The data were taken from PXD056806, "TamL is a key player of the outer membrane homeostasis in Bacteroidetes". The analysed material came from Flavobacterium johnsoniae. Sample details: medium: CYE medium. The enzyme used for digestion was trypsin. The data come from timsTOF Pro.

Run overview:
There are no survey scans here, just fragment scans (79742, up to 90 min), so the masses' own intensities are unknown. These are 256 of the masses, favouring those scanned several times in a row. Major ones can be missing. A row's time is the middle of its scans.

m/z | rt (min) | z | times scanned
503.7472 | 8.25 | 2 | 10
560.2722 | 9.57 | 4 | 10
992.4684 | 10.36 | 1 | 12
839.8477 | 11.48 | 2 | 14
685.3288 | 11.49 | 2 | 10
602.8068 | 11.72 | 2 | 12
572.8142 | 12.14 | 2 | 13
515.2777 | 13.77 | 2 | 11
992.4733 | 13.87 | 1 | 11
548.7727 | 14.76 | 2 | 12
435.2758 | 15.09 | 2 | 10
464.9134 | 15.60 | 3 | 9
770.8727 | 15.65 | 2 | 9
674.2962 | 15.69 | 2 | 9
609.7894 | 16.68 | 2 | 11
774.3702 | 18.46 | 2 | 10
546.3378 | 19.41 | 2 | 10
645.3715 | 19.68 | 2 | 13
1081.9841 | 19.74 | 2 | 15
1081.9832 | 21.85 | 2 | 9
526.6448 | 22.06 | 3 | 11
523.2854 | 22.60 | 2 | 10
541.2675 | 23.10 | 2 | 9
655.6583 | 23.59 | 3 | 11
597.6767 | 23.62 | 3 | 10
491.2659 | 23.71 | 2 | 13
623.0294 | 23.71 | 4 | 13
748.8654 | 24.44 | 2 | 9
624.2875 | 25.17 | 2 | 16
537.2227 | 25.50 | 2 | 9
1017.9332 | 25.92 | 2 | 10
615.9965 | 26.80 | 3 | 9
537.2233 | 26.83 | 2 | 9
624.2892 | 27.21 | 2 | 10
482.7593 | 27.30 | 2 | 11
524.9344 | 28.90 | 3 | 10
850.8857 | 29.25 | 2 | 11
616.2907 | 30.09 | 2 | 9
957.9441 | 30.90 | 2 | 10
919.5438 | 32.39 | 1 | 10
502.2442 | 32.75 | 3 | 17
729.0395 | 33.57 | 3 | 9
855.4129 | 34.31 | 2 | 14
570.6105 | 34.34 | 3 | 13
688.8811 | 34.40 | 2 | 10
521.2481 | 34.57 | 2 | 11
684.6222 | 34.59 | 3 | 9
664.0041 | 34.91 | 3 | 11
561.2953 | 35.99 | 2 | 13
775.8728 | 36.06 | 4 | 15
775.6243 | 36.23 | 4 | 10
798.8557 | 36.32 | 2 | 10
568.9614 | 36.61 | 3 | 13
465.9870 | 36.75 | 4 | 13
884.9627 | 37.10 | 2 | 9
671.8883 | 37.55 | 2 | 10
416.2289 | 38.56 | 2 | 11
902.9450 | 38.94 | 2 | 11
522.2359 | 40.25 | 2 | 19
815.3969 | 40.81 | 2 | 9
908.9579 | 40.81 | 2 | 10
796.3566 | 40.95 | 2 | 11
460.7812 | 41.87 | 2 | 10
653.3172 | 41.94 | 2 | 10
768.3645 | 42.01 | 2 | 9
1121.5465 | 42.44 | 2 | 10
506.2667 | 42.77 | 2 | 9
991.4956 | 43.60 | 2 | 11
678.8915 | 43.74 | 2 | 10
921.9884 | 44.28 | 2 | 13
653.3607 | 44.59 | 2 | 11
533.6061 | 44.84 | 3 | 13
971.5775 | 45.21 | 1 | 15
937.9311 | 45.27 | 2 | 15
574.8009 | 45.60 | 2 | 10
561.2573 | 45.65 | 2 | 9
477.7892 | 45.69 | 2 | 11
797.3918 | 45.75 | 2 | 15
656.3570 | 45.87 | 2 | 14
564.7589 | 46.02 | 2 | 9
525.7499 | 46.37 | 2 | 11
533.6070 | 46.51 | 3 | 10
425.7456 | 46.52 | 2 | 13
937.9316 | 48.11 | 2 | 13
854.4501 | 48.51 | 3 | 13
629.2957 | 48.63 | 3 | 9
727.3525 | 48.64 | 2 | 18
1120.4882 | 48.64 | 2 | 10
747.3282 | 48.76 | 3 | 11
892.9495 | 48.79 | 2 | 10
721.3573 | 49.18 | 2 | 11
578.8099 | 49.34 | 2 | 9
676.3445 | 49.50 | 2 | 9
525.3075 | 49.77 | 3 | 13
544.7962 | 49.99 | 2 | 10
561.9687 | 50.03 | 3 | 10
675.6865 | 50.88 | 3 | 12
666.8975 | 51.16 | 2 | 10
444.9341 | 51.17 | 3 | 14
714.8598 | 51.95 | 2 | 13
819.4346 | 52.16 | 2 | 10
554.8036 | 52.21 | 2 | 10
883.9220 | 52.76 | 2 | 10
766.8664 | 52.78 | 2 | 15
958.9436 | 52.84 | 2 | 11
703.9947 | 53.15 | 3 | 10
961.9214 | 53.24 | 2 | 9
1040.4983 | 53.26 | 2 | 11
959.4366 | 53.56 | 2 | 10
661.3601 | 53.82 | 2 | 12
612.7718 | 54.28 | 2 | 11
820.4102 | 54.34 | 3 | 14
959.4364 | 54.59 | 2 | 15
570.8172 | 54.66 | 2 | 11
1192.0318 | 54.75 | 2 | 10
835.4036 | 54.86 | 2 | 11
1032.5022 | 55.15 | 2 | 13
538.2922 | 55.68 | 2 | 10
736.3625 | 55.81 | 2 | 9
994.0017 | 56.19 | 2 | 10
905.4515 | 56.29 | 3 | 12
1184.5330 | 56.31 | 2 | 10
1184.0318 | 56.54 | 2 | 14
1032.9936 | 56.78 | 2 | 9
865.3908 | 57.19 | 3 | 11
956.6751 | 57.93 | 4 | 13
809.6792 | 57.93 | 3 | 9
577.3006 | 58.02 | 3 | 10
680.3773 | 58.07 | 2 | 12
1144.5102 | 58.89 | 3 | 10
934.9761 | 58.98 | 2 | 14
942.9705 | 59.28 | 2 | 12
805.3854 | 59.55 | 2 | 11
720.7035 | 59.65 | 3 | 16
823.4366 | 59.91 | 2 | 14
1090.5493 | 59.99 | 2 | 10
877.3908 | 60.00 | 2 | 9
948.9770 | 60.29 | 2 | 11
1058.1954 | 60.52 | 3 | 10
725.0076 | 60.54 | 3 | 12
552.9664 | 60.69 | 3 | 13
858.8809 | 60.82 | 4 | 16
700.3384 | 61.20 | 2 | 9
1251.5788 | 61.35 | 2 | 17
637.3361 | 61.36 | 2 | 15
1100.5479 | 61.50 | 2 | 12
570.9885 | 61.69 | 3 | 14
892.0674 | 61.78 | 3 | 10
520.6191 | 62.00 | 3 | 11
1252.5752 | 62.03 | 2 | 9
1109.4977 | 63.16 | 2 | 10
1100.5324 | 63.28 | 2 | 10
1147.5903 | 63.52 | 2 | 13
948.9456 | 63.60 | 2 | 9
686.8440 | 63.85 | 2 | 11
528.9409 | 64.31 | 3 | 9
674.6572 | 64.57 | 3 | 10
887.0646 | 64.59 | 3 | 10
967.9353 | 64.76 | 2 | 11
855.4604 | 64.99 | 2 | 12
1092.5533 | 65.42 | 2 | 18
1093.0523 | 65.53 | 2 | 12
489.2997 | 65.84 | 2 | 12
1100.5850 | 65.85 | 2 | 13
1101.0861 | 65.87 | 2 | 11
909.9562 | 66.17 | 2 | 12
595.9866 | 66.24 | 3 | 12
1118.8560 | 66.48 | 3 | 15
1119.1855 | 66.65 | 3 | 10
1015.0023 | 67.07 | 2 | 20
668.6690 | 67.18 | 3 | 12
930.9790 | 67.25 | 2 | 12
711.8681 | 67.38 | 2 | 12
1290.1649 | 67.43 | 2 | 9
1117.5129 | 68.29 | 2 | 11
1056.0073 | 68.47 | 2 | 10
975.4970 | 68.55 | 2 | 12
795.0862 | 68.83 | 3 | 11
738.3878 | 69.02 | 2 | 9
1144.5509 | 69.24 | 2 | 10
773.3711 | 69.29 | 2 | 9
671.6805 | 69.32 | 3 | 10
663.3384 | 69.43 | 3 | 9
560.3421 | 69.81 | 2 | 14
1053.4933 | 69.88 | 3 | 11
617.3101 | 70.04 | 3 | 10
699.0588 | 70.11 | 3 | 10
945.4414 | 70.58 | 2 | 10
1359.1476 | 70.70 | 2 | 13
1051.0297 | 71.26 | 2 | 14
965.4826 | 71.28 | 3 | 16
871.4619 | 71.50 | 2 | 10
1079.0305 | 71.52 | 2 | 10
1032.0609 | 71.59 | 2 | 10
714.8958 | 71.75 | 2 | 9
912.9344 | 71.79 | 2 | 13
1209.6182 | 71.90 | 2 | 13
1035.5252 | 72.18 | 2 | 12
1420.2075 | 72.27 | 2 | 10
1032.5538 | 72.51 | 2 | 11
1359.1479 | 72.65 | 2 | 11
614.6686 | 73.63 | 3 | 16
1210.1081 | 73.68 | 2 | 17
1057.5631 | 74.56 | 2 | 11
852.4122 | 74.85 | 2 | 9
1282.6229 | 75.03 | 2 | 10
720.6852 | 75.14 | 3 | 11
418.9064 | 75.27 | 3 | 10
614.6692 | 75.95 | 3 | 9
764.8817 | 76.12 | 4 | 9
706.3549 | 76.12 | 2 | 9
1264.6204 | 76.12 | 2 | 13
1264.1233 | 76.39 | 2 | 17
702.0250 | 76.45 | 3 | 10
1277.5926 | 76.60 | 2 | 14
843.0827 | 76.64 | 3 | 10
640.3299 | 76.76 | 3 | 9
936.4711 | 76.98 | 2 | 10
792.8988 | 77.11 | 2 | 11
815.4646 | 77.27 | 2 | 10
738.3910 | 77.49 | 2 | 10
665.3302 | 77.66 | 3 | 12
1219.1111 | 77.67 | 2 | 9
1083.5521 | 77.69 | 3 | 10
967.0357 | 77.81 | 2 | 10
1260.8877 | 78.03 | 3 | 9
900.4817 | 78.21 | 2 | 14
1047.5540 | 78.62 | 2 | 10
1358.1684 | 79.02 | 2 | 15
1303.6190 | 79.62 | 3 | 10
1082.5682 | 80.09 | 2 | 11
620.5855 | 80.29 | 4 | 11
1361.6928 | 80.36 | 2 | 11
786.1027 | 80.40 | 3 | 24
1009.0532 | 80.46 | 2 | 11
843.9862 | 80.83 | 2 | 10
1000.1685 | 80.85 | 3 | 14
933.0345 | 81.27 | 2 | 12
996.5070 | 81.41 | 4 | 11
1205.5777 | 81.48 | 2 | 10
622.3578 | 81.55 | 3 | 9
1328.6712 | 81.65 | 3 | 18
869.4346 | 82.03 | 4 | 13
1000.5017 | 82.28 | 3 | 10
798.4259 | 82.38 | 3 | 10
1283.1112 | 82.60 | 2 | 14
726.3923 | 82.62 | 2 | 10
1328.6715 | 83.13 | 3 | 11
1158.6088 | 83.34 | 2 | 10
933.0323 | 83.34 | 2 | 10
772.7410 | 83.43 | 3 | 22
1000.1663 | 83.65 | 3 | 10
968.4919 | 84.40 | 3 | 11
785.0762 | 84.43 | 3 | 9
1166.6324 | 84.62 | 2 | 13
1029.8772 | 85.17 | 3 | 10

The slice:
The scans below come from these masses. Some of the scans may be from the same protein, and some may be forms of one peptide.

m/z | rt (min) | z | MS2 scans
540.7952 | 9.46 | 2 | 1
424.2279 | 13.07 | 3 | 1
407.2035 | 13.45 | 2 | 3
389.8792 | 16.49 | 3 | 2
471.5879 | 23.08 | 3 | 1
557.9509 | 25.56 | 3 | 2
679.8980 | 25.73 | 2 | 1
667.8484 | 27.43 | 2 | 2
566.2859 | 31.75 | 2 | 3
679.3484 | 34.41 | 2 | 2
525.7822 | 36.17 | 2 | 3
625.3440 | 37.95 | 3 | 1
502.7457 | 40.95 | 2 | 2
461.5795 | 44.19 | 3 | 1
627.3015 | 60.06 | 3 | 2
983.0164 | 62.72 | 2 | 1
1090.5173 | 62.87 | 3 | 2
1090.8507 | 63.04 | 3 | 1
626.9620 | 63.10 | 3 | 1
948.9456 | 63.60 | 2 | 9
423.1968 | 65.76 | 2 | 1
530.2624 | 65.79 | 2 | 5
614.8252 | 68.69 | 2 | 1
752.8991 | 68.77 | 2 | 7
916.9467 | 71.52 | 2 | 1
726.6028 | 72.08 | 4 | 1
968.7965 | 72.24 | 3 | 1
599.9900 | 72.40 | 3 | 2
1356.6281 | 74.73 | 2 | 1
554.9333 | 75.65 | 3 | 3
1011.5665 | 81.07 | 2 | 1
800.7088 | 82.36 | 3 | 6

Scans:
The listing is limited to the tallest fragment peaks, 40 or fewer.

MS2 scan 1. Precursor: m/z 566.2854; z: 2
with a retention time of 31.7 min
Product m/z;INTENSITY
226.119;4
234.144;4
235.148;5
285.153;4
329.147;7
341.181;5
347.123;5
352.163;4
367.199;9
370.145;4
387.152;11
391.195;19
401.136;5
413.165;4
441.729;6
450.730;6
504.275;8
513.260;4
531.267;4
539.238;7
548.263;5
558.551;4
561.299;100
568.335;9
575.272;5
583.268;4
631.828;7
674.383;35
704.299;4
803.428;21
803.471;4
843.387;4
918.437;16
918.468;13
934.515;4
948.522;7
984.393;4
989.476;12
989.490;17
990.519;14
Likeliest peptide: AAADELGISER, 0.99
Assignments: [(329.147, "b4"), (387.152, "internal-AADE"), (391.195, "y3"), (450.730, "y8-H2O(2+)"), (504.275, "y4"), (561.299, "y5"), (674.383, "y6"), (803.428, "y7"), (918.468, "y8"), (989.490, "y9")]

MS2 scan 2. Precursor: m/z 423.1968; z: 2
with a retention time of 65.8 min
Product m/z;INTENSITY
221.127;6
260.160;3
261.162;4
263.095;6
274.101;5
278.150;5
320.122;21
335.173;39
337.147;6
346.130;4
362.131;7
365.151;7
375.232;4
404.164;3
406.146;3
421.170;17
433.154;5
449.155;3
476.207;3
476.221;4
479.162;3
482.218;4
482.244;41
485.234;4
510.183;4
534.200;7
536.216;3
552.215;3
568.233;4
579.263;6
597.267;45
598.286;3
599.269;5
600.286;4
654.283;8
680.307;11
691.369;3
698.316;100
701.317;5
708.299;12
Likeliest peptide: FTDFGMK, 0.99
Assignments: [(221.127, "a2"), (278.150, "y2"), (320.122, "internal-DFG"), (335.173, "y3"), (421.170, "internal-TDFG"), (482.244, "y4"), (568.233, "b5"), (579.263, "y5-H2O"), (597.267, "y5"), (680.307, "y6-H2O"), (698.316, "y6")]

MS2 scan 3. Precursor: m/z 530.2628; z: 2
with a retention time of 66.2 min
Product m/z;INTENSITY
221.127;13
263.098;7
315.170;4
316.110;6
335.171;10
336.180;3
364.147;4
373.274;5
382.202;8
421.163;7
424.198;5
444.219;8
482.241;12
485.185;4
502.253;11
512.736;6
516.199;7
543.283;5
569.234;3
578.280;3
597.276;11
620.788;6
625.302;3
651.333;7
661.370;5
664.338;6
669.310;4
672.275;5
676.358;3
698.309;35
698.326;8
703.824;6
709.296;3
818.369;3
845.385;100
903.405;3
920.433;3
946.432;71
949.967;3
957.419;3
Compared with scan 2, this peptide measures about 214.13 Da heavier. Recurring here: that scan's y3, y4 and y5.
Likeliest peptide: ITFTDFGMK, 0.99
Assignments: [(335.171, "y3"), (364.147, "internal-FTD"), (482.241, "y4"), (578.280, "b5"), (597.276, "y5"), (845.385, "y7"), (946.432, "y8")]

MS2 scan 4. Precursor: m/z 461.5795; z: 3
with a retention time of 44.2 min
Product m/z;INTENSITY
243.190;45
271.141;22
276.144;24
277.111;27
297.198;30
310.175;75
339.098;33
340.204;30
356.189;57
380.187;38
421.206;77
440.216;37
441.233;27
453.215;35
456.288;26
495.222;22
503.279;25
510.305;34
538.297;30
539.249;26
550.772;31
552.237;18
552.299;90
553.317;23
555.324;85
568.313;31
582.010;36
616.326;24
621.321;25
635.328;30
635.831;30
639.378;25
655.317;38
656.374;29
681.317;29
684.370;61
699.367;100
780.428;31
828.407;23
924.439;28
Likeliest peptide: LKAGANEFLEYK, 0.90
Assignments: [(310.175, "y2"), (421.206, "y3-H2O"), (538.297, "b6-NH3"), (552.299, "y4"), (555.324, "b6"), (635.328, "y11(2+)"), (635.831, "y11(2+) M+1"), (656.374, "a7"), (684.370, "b7"), (699.367, "y5"), (828.407, "y6"), (924.439, "y7-H2O")]

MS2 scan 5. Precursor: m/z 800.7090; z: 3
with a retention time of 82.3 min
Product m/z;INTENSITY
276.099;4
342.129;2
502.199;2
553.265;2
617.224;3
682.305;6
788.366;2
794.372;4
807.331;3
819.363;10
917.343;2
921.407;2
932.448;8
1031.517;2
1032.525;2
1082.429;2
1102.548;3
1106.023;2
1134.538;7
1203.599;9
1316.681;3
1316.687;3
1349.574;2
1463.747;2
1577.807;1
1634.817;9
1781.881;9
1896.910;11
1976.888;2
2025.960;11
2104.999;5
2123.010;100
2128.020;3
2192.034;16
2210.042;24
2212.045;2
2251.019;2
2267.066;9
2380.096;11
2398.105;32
Likeliest peptide: not identified
Some peaks fit a peptide that may have been co-isolated: MGSPEDFGNFITAVIHEGSFDK/3 at m/z 800.04, with b3 276.099, b5 502.199, y5 553.265, b6 617.224, y6 682.305, y7 819.363, y8 932.448, y9 1031.517, b10 1082.429, y10 1102.548, y11 1203.599, y12 1316.687, y13 1463.747, y15 1634.817, y16 1781.881, y17 1896.910, y18 2025.960, y19 2123.010, y20 2210.042, y21 2267.066

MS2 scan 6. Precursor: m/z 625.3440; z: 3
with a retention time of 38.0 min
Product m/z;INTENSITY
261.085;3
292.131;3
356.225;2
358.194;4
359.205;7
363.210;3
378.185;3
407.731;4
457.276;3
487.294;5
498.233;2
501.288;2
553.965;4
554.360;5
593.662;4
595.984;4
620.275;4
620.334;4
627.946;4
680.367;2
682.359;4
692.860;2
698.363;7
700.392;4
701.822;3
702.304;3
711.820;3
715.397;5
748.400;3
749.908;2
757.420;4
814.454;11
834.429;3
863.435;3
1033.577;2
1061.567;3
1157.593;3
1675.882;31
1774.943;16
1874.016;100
Likeliest peptide: VVYNKIEDVVNNKPSR, 0.90
Assignments: [(358.194, "y6(2+)"), (359.205, "y3"), (407.731, "y7(2+)"), (487.294, "y4"), (698.363, "y6-NH3"), (748.400, "y13-NH3(2+)"), (749.908, "b13-NH3(2+)"), (814.454, "y7"), (1157.593, "y10"), (1675.882, "y14"), (1774.943, "y15"), (1874.016, "precursor")]

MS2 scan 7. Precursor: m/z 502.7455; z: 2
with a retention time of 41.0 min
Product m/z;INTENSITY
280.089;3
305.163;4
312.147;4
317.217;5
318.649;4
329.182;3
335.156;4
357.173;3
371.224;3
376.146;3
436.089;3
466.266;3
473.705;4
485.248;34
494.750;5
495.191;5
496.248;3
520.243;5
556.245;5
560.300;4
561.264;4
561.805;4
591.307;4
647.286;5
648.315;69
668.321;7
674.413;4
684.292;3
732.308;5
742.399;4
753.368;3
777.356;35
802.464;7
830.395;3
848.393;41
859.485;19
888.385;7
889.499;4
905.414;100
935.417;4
Likeliest peptide: VGAEYYFR, 0.99
Assignments: [(305.163, "y2-NH3"), (329.182, "a4"), (357.173, "b4"), (485.248, "y3"), (520.243, "b5"), (648.315, "y4"), (777.356, "y5"), (830.395, "y6-H2O"), (848.393, "y6"), (888.385, "y7-NH3"), (905.414, "y7")]

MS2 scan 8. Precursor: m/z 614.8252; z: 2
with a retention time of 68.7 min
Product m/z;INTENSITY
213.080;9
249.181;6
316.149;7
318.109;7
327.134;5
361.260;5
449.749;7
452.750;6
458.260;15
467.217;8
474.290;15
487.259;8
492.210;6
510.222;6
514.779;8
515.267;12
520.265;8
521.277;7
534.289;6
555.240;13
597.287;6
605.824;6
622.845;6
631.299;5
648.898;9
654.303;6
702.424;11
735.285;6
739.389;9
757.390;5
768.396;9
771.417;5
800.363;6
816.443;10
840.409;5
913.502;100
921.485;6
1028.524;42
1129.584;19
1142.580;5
Likeliest peptide: VTDPDNIDVLK, 0.99
Assignments: [(316.149, "b3"), (474.290, "y4"), (510.222, "b5-H2O"), (555.240, "internal-PDNID"), (605.824, "precursor-H2O(2+)"), (816.443, "y7"), (913.502, "y8"), (1028.524, "y9")]

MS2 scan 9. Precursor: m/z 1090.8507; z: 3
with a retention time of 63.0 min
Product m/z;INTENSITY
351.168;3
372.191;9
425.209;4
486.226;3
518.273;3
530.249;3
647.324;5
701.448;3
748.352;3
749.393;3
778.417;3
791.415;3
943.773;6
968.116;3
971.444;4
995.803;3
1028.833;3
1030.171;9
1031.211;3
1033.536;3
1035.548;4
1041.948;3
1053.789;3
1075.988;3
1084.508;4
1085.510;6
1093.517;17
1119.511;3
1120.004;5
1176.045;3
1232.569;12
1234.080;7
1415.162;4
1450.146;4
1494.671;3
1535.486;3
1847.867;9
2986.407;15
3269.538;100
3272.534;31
Likeliest peptide: NAVSASYLNISTSN[Deamidated]PGQAPMHYGYVEYAHK, 0.60; alternatively NAVSASYLNISTSNPGQAPMHYGYVEYAHK as its M+1 isotope, 0.20
The 1 Da shift has two readings: isotope or deamidation.
Assignments under the best match: [(372.191, "b4"), (425.209, "b5-H2O"), (518.273, "y4"), (530.249, "b6"), (647.324, "y5"), (1033.536, "b10"), (1075.988, "y19(2+)"), (1119.511, "y20(2+)"), (1120.004, "y20(2+) M+1"), (1176.045, "y21(2+)"), (1450.146, "y26(2+)"), (1494.671, "y12"), (1847.867, "y16"), (2986.407, "y27")]

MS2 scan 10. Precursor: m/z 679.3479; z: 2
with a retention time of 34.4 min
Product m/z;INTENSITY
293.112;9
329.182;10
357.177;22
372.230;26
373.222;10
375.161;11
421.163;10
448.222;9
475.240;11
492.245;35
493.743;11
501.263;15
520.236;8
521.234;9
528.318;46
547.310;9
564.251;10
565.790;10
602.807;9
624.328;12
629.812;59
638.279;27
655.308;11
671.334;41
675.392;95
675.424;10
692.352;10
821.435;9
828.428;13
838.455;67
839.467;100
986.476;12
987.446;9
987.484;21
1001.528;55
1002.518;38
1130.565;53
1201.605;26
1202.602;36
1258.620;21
Against scan 7, this peptide measures about 353.20 Da heavier. Recurring here: scan 7's b4 and b5. Moved by the same mass: that scan's y3 to 838.455 (y6 here), y4 to 1001.528 (y7 here), y5 to 1130.565 (y8 here), y6 to 1201.605 (y9 here), y7 to 1258.620 (y10 here).
Likeliest peptide: VGAEYYFRPQK, 0.99
Assignments: [(293.112, "internal-EY"), (329.182, "a4"), (357.177, "b4"), (372.230, "y3"), (492.245, "a5"), (493.743, "b8(2+)"), (501.263, "y7(2+)"), (520.236, "b5"), (528.318, "y4"), (565.790, "y8(2+)"), (629.812, "y10(2+)"), (675.392, "y5"), (821.435, "y6-NH3"), (838.455, "y6"), (986.476, "b8"), (1001.528, "y7"), (1130.565, "y8"), (1201.605, "y9"), (1202.602, "y9 M+1"), (1258.620, "y10")]

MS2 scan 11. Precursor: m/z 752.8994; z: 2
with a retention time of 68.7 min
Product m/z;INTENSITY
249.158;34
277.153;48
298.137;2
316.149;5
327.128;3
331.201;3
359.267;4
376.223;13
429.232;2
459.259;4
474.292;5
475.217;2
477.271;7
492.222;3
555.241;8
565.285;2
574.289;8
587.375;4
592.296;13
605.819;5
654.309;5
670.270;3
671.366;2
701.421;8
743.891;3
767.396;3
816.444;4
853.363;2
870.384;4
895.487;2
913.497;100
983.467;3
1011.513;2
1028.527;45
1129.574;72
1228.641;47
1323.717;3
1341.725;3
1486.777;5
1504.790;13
Compared with scan 8, the neutral mass is about 276.15 Da heavier. Recurring here: scan 8's y4, y7, y8 and y9. Shifted by that mass: scan 8's b3 to 592.296 (b5 here).
Likeliest peptide: YLVTDPDNIDVLK, 0.99
Assignments: [(249.158, "a2"), (277.153, "b2"), (298.137, "internal-VTD-H2O"), (316.149, "internal-VTD"), (327.128, "internal-PDN"), (359.267, "y3"), (376.223, "b3"), (429.232, "internal-LVTD"), (459.259, "b4-H2O"), (474.292, "y4"), (477.271, "b4"), (555.241, "internal-PDNID"), (565.285, "y10(2+)"), (574.289, "b5-H2O"), (587.375, "y5"), (592.296, "b5"), (605.819, "y11-H2O(2+)"), (654.309, "internal-PDNIDV"), (671.366, "y12(2+)"), (701.421, "y6"), (743.891, "precursor-H2O(2+)"), (816.444, "y7"), (895.487, "y8-H2O"), (913.497, "y8"), (1028.527, "y9"), (1129.574, "y10"), (1228.641, "y11"), (1323.717, "y12-H2O"), (1341.725, "y12"), (1504.790, "precursor")]

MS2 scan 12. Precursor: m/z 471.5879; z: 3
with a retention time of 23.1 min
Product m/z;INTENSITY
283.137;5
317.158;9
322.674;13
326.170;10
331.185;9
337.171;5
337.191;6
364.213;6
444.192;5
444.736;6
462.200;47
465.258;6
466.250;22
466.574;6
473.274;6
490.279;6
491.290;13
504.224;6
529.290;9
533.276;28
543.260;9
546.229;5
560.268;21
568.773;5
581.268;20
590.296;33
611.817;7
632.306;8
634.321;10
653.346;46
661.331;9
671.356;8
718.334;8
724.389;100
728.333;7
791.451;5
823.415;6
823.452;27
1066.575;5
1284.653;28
Likeliest peptide: KSMDKVAYETLK, 0.99
Assignments: [(444.192, "b4-H2O"), (462.200, "b4"), (490.279, "y4"), (568.773, "b10-NH3(2+)"), (590.296, "b5"), (634.321, "y11-NH3(2+)"), (653.346, "y5"), (671.356, "b6-H2O"), (724.389, "y6"), (823.452, "y7"), (1066.575, "y9"), (1284.653, "y11")]

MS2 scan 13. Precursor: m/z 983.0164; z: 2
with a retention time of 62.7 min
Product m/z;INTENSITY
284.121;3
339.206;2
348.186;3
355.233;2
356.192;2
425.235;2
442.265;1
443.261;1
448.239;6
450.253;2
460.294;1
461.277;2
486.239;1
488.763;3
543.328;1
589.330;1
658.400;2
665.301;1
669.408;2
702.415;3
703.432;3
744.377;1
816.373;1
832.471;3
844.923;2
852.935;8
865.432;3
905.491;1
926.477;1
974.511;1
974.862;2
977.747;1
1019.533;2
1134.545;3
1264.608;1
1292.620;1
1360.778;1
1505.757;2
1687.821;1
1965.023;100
Likeliest peptide: LFSLQLEDNSEKIETAK, 0.99
Assignments: [(348.186, "b3"), (355.233, "internal-LQL"), (442.265, "internal-SLQL"), (443.261, "b4-H2O"), (448.239, "y4"), (461.277, "b4"), (589.330, "b5"), (702.415, "b6"), (744.377, "y13-NH3(2+)"), (852.935, "y15(2+)"), (865.432, "b15-H2O(2+)"), (905.491, "y8"), (926.477, "y16(2+)"), (974.511, "precursor-NH3(2+)"), (1019.533, "y9"), (1134.545, "y10"), (1687.821, "y15-NH3"), (1965.023, "precursor")]

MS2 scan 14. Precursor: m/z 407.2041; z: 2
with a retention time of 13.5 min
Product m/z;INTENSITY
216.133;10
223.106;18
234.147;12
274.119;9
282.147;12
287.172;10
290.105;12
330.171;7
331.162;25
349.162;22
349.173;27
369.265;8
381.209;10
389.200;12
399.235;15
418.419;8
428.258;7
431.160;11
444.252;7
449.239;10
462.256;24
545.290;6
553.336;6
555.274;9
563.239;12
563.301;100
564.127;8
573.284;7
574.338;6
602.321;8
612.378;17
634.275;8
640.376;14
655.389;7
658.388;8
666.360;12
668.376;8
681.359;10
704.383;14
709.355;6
Likeliest peptide: SYTLDSK, 0.99
Assignments: [(216.133, "y2-H2O"), (223.106, "a2"), (234.147, "y2"), (331.162, "y3-H2O"), (349.173, "y3"), (444.252, "y4-H2O"), (462.256, "y4"), (545.290, "y5-H2O"), (563.301, "y5")]

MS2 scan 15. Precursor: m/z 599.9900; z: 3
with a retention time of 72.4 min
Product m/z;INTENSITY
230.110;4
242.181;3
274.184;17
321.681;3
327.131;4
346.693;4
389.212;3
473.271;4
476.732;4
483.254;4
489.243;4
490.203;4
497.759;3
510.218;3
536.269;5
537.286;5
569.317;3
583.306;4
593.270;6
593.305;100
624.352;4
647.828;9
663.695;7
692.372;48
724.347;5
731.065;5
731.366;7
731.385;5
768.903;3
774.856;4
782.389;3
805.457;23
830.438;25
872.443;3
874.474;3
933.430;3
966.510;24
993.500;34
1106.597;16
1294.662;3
Likeliest peptide: YVLKPNDYLVGFDVR, 0.99
Assignments: [(274.184, "y2"), (327.131, "internal-PND"), (346.693, "y6(2+)"), (389.212, "y3"), (593.305, "y5"), (647.828, "y11(2+)"), (692.372, "y6"), (805.457, "y7"), (830.438, "b7"), (993.500, "b8"), (1106.597, "b9"), (1294.662, "y11")]

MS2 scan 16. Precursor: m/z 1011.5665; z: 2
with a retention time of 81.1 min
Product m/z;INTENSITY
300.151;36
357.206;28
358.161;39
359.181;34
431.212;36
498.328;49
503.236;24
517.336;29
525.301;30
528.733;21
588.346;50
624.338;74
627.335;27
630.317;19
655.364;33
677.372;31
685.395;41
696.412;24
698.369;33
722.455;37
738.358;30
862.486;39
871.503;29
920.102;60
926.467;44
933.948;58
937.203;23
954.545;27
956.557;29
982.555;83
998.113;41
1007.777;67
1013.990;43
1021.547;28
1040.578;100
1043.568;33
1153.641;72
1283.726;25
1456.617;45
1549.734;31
Likeliest peptide: GIELLDVELGPQGILTGAAR, 0.60
Assignments: [(300.151, "b3"), (588.346, "y6"), (954.545, "a9"), (982.555, "b9"), (1021.547, "b10-H2O"), (1040.578, "y11")]

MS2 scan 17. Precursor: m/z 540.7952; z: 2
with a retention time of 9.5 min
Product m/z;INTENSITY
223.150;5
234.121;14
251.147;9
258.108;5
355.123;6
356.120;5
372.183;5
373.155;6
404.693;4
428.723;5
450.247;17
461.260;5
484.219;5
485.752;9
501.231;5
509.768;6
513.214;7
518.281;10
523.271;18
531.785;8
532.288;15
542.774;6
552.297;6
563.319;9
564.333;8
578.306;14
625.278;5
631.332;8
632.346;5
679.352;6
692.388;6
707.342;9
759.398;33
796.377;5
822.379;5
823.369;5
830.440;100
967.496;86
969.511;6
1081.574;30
Likeliest peptide: IHAQIQENK, 0.99
Assignments: [(251.147, "b2"), (258.108, "internal-QE"), (372.183, "y3-H2O"), (450.247, "b4"), (501.231, "y4-NH3"), (531.785, "precursor-H2O(2+)"), (532.288, "precursor-NH3(2+)"), (563.319, "b5"), (631.332, "y5"), (759.398, "y6"), (830.440, "y7"), (967.496, "y8")]

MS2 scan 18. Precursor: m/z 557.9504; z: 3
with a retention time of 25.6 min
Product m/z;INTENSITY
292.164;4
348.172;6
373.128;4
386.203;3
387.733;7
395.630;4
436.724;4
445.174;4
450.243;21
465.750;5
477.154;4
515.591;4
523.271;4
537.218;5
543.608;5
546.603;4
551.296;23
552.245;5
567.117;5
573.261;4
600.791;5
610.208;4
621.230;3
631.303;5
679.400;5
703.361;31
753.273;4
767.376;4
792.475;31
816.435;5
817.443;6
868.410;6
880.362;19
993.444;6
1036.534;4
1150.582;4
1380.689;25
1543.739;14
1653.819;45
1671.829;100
Likeliest peptide: KYTENEDIKTFAGR, 0.99
Assignments: [(292.164, "b2"), (387.733, "y7-H2O(2+)"), (450.243, "y4"), (551.296, "y5"), (631.303, "y11-H2O(2+)"), (679.400, "y6"), (792.475, "y7"), (880.362, "b7"), (993.444, "b8"), (1036.534, "y9"), (1150.582, "y10"), (1380.689, "y12"), (1543.739, "y13"), (1671.829, "precursor")]

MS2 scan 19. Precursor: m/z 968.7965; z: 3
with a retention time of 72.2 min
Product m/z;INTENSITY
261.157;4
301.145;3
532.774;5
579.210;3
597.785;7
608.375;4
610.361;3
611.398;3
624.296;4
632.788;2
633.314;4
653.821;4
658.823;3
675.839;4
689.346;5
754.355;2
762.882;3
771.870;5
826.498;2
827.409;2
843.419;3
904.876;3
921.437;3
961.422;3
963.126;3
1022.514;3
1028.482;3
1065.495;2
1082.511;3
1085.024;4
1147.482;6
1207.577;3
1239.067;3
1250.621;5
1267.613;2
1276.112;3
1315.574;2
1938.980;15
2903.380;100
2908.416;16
Likeliest peptide: ANIGHIENDTQALFEADYYQTFSKK as its M+1 isotope, 0.80
Assignments: [(532.774, "y8(2+)"), (610.361, "y5"), (624.296, "b12-NH3(2+)"), (632.788, "b12(2+)"), (689.346, "b13(2+)"), (754.355, "b14-NH3(2+)"), (762.882, "b14(2+)"), (827.409, "b15(2+)"), (1065.495, "b10"), (1085.024, "y18(2+)"), (1250.621, "y10")]

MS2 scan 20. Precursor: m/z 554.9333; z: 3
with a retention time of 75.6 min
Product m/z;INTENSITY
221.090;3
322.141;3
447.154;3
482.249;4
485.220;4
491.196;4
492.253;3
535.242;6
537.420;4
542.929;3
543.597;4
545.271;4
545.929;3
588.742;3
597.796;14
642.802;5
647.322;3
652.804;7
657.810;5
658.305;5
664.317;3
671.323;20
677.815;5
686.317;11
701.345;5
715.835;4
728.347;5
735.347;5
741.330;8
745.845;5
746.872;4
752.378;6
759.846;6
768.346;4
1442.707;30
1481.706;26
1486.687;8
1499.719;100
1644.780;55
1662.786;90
Likeliest peptide: not identified

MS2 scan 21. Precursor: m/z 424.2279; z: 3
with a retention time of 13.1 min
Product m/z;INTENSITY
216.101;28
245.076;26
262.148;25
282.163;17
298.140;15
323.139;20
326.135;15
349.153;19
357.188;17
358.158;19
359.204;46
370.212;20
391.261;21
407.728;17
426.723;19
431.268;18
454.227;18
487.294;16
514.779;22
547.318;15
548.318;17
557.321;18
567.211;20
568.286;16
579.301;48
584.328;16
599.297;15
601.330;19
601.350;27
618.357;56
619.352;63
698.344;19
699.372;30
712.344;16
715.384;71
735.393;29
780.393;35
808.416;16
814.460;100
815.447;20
Against scan 6, this peptide measures about 603.35 Da lighter. Shared peaks include scan 6's y3, y4, y7 and y7(2+).
Likeliest peptide: IEDVVNNKPSR, 0.99
Assignments: [(262.148, "y2"), (357.188, "internal-NNK"), (358.158, "b3"), (359.204, "y3"), (407.728, "y7(2+)"), (487.294, "y4"), (514.779, "y9(2+)"), (579.301, "y10(2+)"), (601.350, "y5"), (698.344, "y6-NH3"), (715.384, "y6"), (814.460, "y7")]

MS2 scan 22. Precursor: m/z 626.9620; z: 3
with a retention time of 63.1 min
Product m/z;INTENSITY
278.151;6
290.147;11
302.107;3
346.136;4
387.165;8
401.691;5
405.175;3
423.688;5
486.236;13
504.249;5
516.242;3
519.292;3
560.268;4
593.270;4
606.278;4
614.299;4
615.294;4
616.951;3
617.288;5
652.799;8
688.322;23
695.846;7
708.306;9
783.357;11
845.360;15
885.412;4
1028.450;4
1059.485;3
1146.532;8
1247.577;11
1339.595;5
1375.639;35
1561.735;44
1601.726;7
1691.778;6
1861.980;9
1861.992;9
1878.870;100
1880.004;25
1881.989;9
Likeliest peptide: ST[Dehydrated]FSVAGTSTLHDWEMK, 0.35; alternatively S[Dehydrated]TFSVAGTSTLHDWEMK, 0.30; alternatively STFS[Dehydrated]VAGTSTLHDWEMK, 0.20
Localization is not certain.
Assignments under the best match: [(278.151, "y2"), (290.147, "a3"), (346.136, "y5-NH3(2+)"), (387.165, "b4-H2O"), (405.175, "b4"), (486.236, "b5-H2O"), (504.249, "b5"), (593.270, "y4"), (614.299, "b7-H2O"), (615.294, "y10-H2O(2+)"), (652.799, "y11(2+)"), (688.322, "y12(2+)"), (708.306, "y5"), (845.360, "y6"), (1059.485, "y8"), (1146.532, "y9"), (1247.577, "y10"), (1375.639, "y12"), (1561.735, "y14"), (1601.726, "b15"), (1691.778, "y15-NH3"), (1878.870, "precursor")]

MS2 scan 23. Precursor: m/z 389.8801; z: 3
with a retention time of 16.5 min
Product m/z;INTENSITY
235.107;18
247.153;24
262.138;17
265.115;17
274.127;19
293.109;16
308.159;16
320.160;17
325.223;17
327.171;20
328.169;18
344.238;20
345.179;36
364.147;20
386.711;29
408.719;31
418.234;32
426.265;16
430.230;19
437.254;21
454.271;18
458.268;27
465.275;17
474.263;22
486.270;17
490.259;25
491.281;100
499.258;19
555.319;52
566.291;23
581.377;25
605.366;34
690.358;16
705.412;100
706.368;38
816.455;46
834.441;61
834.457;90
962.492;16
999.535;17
Likeliest peptide: VAYETLKTDK, 0.99
Assignments: [(235.107, "internal-AY"), (262.138, "y2"), (345.179, "y3-H2O"), (364.147, "internal-AYE"), (408.719, "y7-H2O(2+)"), (474.263, "y4-NH3"), (490.259, "y8-H2O(2+)"), (491.281, "y4"), (499.258, "y8(2+)"), (705.412, "y6"), (816.455, "y7-H2O"), (834.457, "y7")]

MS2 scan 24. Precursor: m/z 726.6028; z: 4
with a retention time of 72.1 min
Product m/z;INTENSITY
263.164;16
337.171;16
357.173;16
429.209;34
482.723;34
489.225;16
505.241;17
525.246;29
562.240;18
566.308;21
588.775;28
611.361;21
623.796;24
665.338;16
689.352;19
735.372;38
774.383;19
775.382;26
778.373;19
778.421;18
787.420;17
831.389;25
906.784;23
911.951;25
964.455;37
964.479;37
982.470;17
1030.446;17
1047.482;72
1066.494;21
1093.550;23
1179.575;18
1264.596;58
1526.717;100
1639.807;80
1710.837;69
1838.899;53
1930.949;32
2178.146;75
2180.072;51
Likeliest peptide: ANIGHIENDTQALFEADYYQTFSKK, 0.90
Assignments: [(482.723, "b9(2+)"), (588.775, "b11-NH3(2+)"), (623.796, "b12-H2O(2+)"), (689.352, "b13(2+)"), (735.372, "b7"), (906.784, "y23(3+)"), (964.455, "b9"), (1047.482, "b10-H2O"), (1179.575, "y9"), (1264.596, "b12"), (1526.717, "y12"), (1639.807, "y13"), (1710.837, "y14"), (1838.899, "y15")]

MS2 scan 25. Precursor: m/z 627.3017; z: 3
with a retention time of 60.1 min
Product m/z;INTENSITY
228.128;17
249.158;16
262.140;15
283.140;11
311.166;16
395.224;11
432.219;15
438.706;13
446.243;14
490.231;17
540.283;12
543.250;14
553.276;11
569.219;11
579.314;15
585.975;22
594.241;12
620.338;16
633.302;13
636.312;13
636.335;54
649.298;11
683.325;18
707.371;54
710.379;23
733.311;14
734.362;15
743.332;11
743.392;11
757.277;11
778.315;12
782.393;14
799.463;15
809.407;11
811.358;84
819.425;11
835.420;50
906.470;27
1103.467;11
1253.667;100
Likeliest peptide: NKEYFEYAGAAGGFIDK, 0.90
Assignments: [(262.140, "y2"), (579.314, "y5"), (636.335, "y6"), (707.371, "y7"), (811.358, "b6"), (835.420, "y9"), (906.470, "y10")]

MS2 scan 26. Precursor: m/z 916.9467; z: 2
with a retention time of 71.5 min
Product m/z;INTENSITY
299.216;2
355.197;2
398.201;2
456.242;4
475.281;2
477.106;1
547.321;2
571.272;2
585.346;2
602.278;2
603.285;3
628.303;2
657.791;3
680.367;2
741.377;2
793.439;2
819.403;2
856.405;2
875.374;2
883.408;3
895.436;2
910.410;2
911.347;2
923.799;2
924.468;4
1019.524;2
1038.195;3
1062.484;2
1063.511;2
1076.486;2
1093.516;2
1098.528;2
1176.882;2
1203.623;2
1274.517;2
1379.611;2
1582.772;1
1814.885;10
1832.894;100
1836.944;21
Likeliest peptide: TPTGVDGLDEITEGGFPK, 0.90
Assignments: [(456.242, "b5"), (571.272, "b6"), (741.377, "b8"), (856.405, "b9"), (1098.528, "b11"), (1832.894, "precursor")]

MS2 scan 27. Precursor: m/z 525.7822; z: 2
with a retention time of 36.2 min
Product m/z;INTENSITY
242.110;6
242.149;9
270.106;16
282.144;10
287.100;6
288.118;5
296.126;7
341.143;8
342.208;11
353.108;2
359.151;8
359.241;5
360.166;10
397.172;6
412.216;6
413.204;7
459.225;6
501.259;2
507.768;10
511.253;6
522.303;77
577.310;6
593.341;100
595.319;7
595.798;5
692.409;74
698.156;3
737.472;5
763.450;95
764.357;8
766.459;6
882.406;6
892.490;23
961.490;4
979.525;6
Likeliest peptide: ASEAVAYALR, 0.99
Assignments: [(242.149, "internal-AVA"), (270.106, "b3-H2O"), (288.118, "b3"), (341.143, "b4-H2O"), (359.241, "y3"), (511.253, "b6-H2O"), (522.303, "y4"), (593.341, "y5"), (692.409, "y6"), (763.450, "y7"), (892.490, "y8"), (979.525, "y9")]

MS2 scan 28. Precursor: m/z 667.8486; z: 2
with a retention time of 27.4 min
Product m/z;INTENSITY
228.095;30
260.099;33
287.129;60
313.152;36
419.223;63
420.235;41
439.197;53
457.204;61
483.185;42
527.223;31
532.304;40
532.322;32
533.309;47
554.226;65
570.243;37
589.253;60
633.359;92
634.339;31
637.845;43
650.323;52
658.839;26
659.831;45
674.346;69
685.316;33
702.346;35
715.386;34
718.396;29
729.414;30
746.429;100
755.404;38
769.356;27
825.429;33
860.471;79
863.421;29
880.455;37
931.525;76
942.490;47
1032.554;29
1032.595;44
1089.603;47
Likeliest peptide: SGTGTANLTIANSK, 0.99
Assignments: [(228.095, "b3-H2O"), (419.223, "y4"), (457.204, "b6-H2O"), (532.304, "y5"), (589.253, "b7"), (633.359, "y6"), (658.839, "precursor-H2O(2+)"), (674.346, "a8"), (685.316, "b8-NH3"), (702.346, "b8"), (729.414, "y7-NH3"), (746.429, "y7"), (860.471, "y8"), (931.525, "y9"), (1032.554, "y10"), (1089.603, "y11")]

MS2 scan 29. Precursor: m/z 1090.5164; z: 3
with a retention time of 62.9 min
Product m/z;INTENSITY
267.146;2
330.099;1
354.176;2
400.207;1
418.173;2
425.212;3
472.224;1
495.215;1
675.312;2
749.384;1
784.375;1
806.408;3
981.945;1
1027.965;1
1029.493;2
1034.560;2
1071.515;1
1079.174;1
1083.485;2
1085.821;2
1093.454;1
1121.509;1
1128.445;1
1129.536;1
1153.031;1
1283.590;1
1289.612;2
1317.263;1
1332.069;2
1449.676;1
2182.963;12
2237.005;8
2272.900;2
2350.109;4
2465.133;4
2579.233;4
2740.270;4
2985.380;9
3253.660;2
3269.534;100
Likeliest peptide: NAVSASYLNISTSNPGQAPMHYGYVEYAHK, 0.60
Assignments: [(267.146, "b3-H2O"), (354.176, "b4-H2O"), (425.212, "b5-H2O"), (675.312, "b7-H2O"), (806.408, "b8"), (1129.536, "y9"), (1449.676, "y26(2+)"), (2237.005, "y20"), (2350.109, "y21"), (2740.270, "y24"), (2985.380, "y27"), (3269.534, "precursor")]

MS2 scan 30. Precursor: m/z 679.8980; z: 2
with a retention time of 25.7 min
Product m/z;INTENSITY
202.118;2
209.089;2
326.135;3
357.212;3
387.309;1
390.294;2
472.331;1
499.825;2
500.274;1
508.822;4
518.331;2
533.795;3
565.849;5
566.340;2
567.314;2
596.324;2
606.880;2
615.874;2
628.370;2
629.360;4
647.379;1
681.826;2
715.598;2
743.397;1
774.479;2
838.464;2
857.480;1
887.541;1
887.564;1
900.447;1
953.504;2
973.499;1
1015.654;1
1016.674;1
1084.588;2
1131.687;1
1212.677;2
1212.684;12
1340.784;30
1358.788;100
Likeliest peptide: none found

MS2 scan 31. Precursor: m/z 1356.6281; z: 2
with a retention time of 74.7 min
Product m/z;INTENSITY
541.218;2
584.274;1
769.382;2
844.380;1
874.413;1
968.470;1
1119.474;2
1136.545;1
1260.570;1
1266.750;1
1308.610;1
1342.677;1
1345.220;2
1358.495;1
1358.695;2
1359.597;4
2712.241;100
Likeliest peptide: no reliable match

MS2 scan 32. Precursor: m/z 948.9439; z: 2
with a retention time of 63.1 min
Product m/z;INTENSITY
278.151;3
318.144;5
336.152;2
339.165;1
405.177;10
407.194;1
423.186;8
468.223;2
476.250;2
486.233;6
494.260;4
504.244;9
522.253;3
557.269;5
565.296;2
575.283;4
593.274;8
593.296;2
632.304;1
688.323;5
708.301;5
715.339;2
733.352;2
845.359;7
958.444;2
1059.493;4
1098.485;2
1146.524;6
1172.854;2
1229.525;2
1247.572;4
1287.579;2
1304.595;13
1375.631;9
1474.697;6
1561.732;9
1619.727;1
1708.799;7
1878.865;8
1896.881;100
Likeliest peptide: STFSVAGTSTLHDWEMK, 0.99
Assignments: [(278.151, "y2"), (318.144, "b3-H2O"), (336.152, "b3"), (405.177, "b4-H2O"), (407.194, "y3"), (423.186, "b4"), (494.260, "a5"), (504.244, "b5-H2O"), (522.253, "b5"), (565.296, "a6"), (575.283, "b6-H2O"), (593.274, "y4"), (593.296, "b6"), (632.304, "b7-H2O"), (688.323, "y12(2+)"), (708.301, "y5"), (733.352, "b8-H2O"), (845.359, "y6"), (958.444, "y7"), (1059.493, "y8"), (1146.524, "y9"), (1247.572, "y10"), (1287.579, "y11-NH3"), (1375.631, "y12"), (1474.697, "y13"), (1561.732, "y14"), (1619.727, "b15"), (1708.799, "y15"), (1896.881, "precursor")]

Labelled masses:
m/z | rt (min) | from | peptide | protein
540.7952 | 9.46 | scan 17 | IHAQIQENK | yidC
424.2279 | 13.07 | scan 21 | IEDVVNNKPSR | Uncharacterized protein (A5FM81)
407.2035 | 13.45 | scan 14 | SYTLDSK | Lipid/polyisoprenoid-binding YceI-like domain-containing protein (A5FJ04)
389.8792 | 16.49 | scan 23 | VAYETLKTDK | Lipid/polyisoprenoid-binding YceI-like domain-containing protein (A5FJ04)
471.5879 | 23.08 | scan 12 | KSMDKVAYETLK | Lipid/polyisoprenoid-binding YceI-like domain-containing protein (A5FJ04)
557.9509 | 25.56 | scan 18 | KYTENEDIKTFAGR | YaiO beta-barrel domain-containing protein (A5FCY8)
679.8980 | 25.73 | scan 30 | unknown | -
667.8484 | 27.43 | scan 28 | SGTGTANLTIANSK | Lipid/polyisoprenoid-binding YceI-like domain-containing protein (A5FJ04)
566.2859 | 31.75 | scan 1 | AAADELGISER | Regulatory protein, Fis family (A0A1M5FQ55)
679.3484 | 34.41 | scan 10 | VGAEYYFRPQK | YaiO beta-barrel domain-containing protein (A5FCY8)
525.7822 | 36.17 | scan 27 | ASEAVAYALR | map
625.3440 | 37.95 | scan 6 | VVYNKIEDVVNNKPSR | Uncharacterized protein (A5FM81)
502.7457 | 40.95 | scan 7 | VGAEYYFR | YaiO beta-barrel domain-containing protein (A5FCY8)
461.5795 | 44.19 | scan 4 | LKAGANEFLEYK | yidC
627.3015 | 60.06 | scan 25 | NKEYFEYAGAAGGFIDK | Candidate beta-D/alpha-L-glycosyltransferase Glycosyltransferase family 2 (A5FFS1)
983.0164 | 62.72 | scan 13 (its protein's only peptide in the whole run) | LFSLQLEDNSEKIETAK | Polyprenyl synthetase (A5FKH2) (rests on one peptide)
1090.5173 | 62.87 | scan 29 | NAVSASYLNISTSNPGQAPMHYGYVEYAHK (uncertain) | YaiO beta-barrel domain-containing protein (A5FCY8), if the peptide is right
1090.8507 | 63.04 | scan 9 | NAVSASYLNISTSN[Deamidated]PGQAPMHYGYVEYAHK (uncertain) | YaiO beta-barrel domain-containing protein (A5FCY8), if the peptide is right
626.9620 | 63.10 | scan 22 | ST[Dehydrated]FSVAGTSTLHDWEMK (site uncertain) | Lipid/polyisoprenoid-binding YceI-like domain-containing protein (A5FJ04)
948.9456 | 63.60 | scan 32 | STFSVAGTSTLHDWEMK | Lipid/polyisoprenoid-binding YceI-like domain-containing protein (A5FJ04)
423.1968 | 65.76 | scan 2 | FTDFGMK | Lipid/polyisoprenoid-binding YceI-like domain-containing protein (A5FJ04)
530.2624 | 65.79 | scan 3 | ITFTDFGMK | Lipid/polyisoprenoid-binding YceI-like domain-containing protein (A5FJ04)
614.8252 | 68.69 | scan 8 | VTDPDNIDVLK | YaiO beta-barrel domain-containing protein (A5FCY8)
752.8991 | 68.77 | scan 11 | YLVTDPDNIDVLK | YaiO beta-barrel domain-containing protein (A5FCY8)
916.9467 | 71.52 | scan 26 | TPTGVDGLDEITEGGFPK | non-specific serine/threonine protein kinase (A5FCQ4)
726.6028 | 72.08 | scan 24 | ANIGHIENDTQALFEADYYQTFSKK | YaiO beta-barrel domain-containing protein (A5FCY8)
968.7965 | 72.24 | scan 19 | ANIGHIENDTQALFEADYYQTFSKK as its M+1 isotope (uncertain) | YaiO beta-barrel domain-containing protein (A5FCY8), if the peptide is right
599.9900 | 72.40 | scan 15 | YVLKPNDYLVGFDVR | yidC
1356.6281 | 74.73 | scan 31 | unknown | -
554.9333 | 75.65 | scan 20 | unknown | -
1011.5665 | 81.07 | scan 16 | GIELLDVELGPQGILTGAAR (uncertain) | non-specific serine/threonine protein kinase (A5FCQ4), if the peptide is right
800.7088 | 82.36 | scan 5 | unknown | -

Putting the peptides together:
- Scans 2, 3, 12, 14, 22, 23, 28 and 32: 7 peptides of Lipid/polyisoprenoid-binding YceI-like domain-containing protein (Fjoh_1780, A5FJ04). These scans cover residues 30-53, 56-69, 90-104 and 159-167 of its 192 residues.
- Scans 4, 15 and 17: 3 peptides of Membrane protein insertase YidC (yidC, A5FHA5). These scans cover residues 181-207 and 596-604 of its 636 residues.
- Scans 6 and 21: 2 peptides of Uncharacterized protein (Fjoh_0657, A5FM81). These scans cover residues 74-89 of its 316 residues.
- Scans 7, 8, 10, 11, 18 and 24: 6 peptides of YaiO beta-barrel domain-containing protein (Fjoh_3923, A5FCY8). These scans cover residues 53-66, 118-130, 214-238 and 259-269 of its 404 residues. Scans 9, 19 and 29 may belong here too.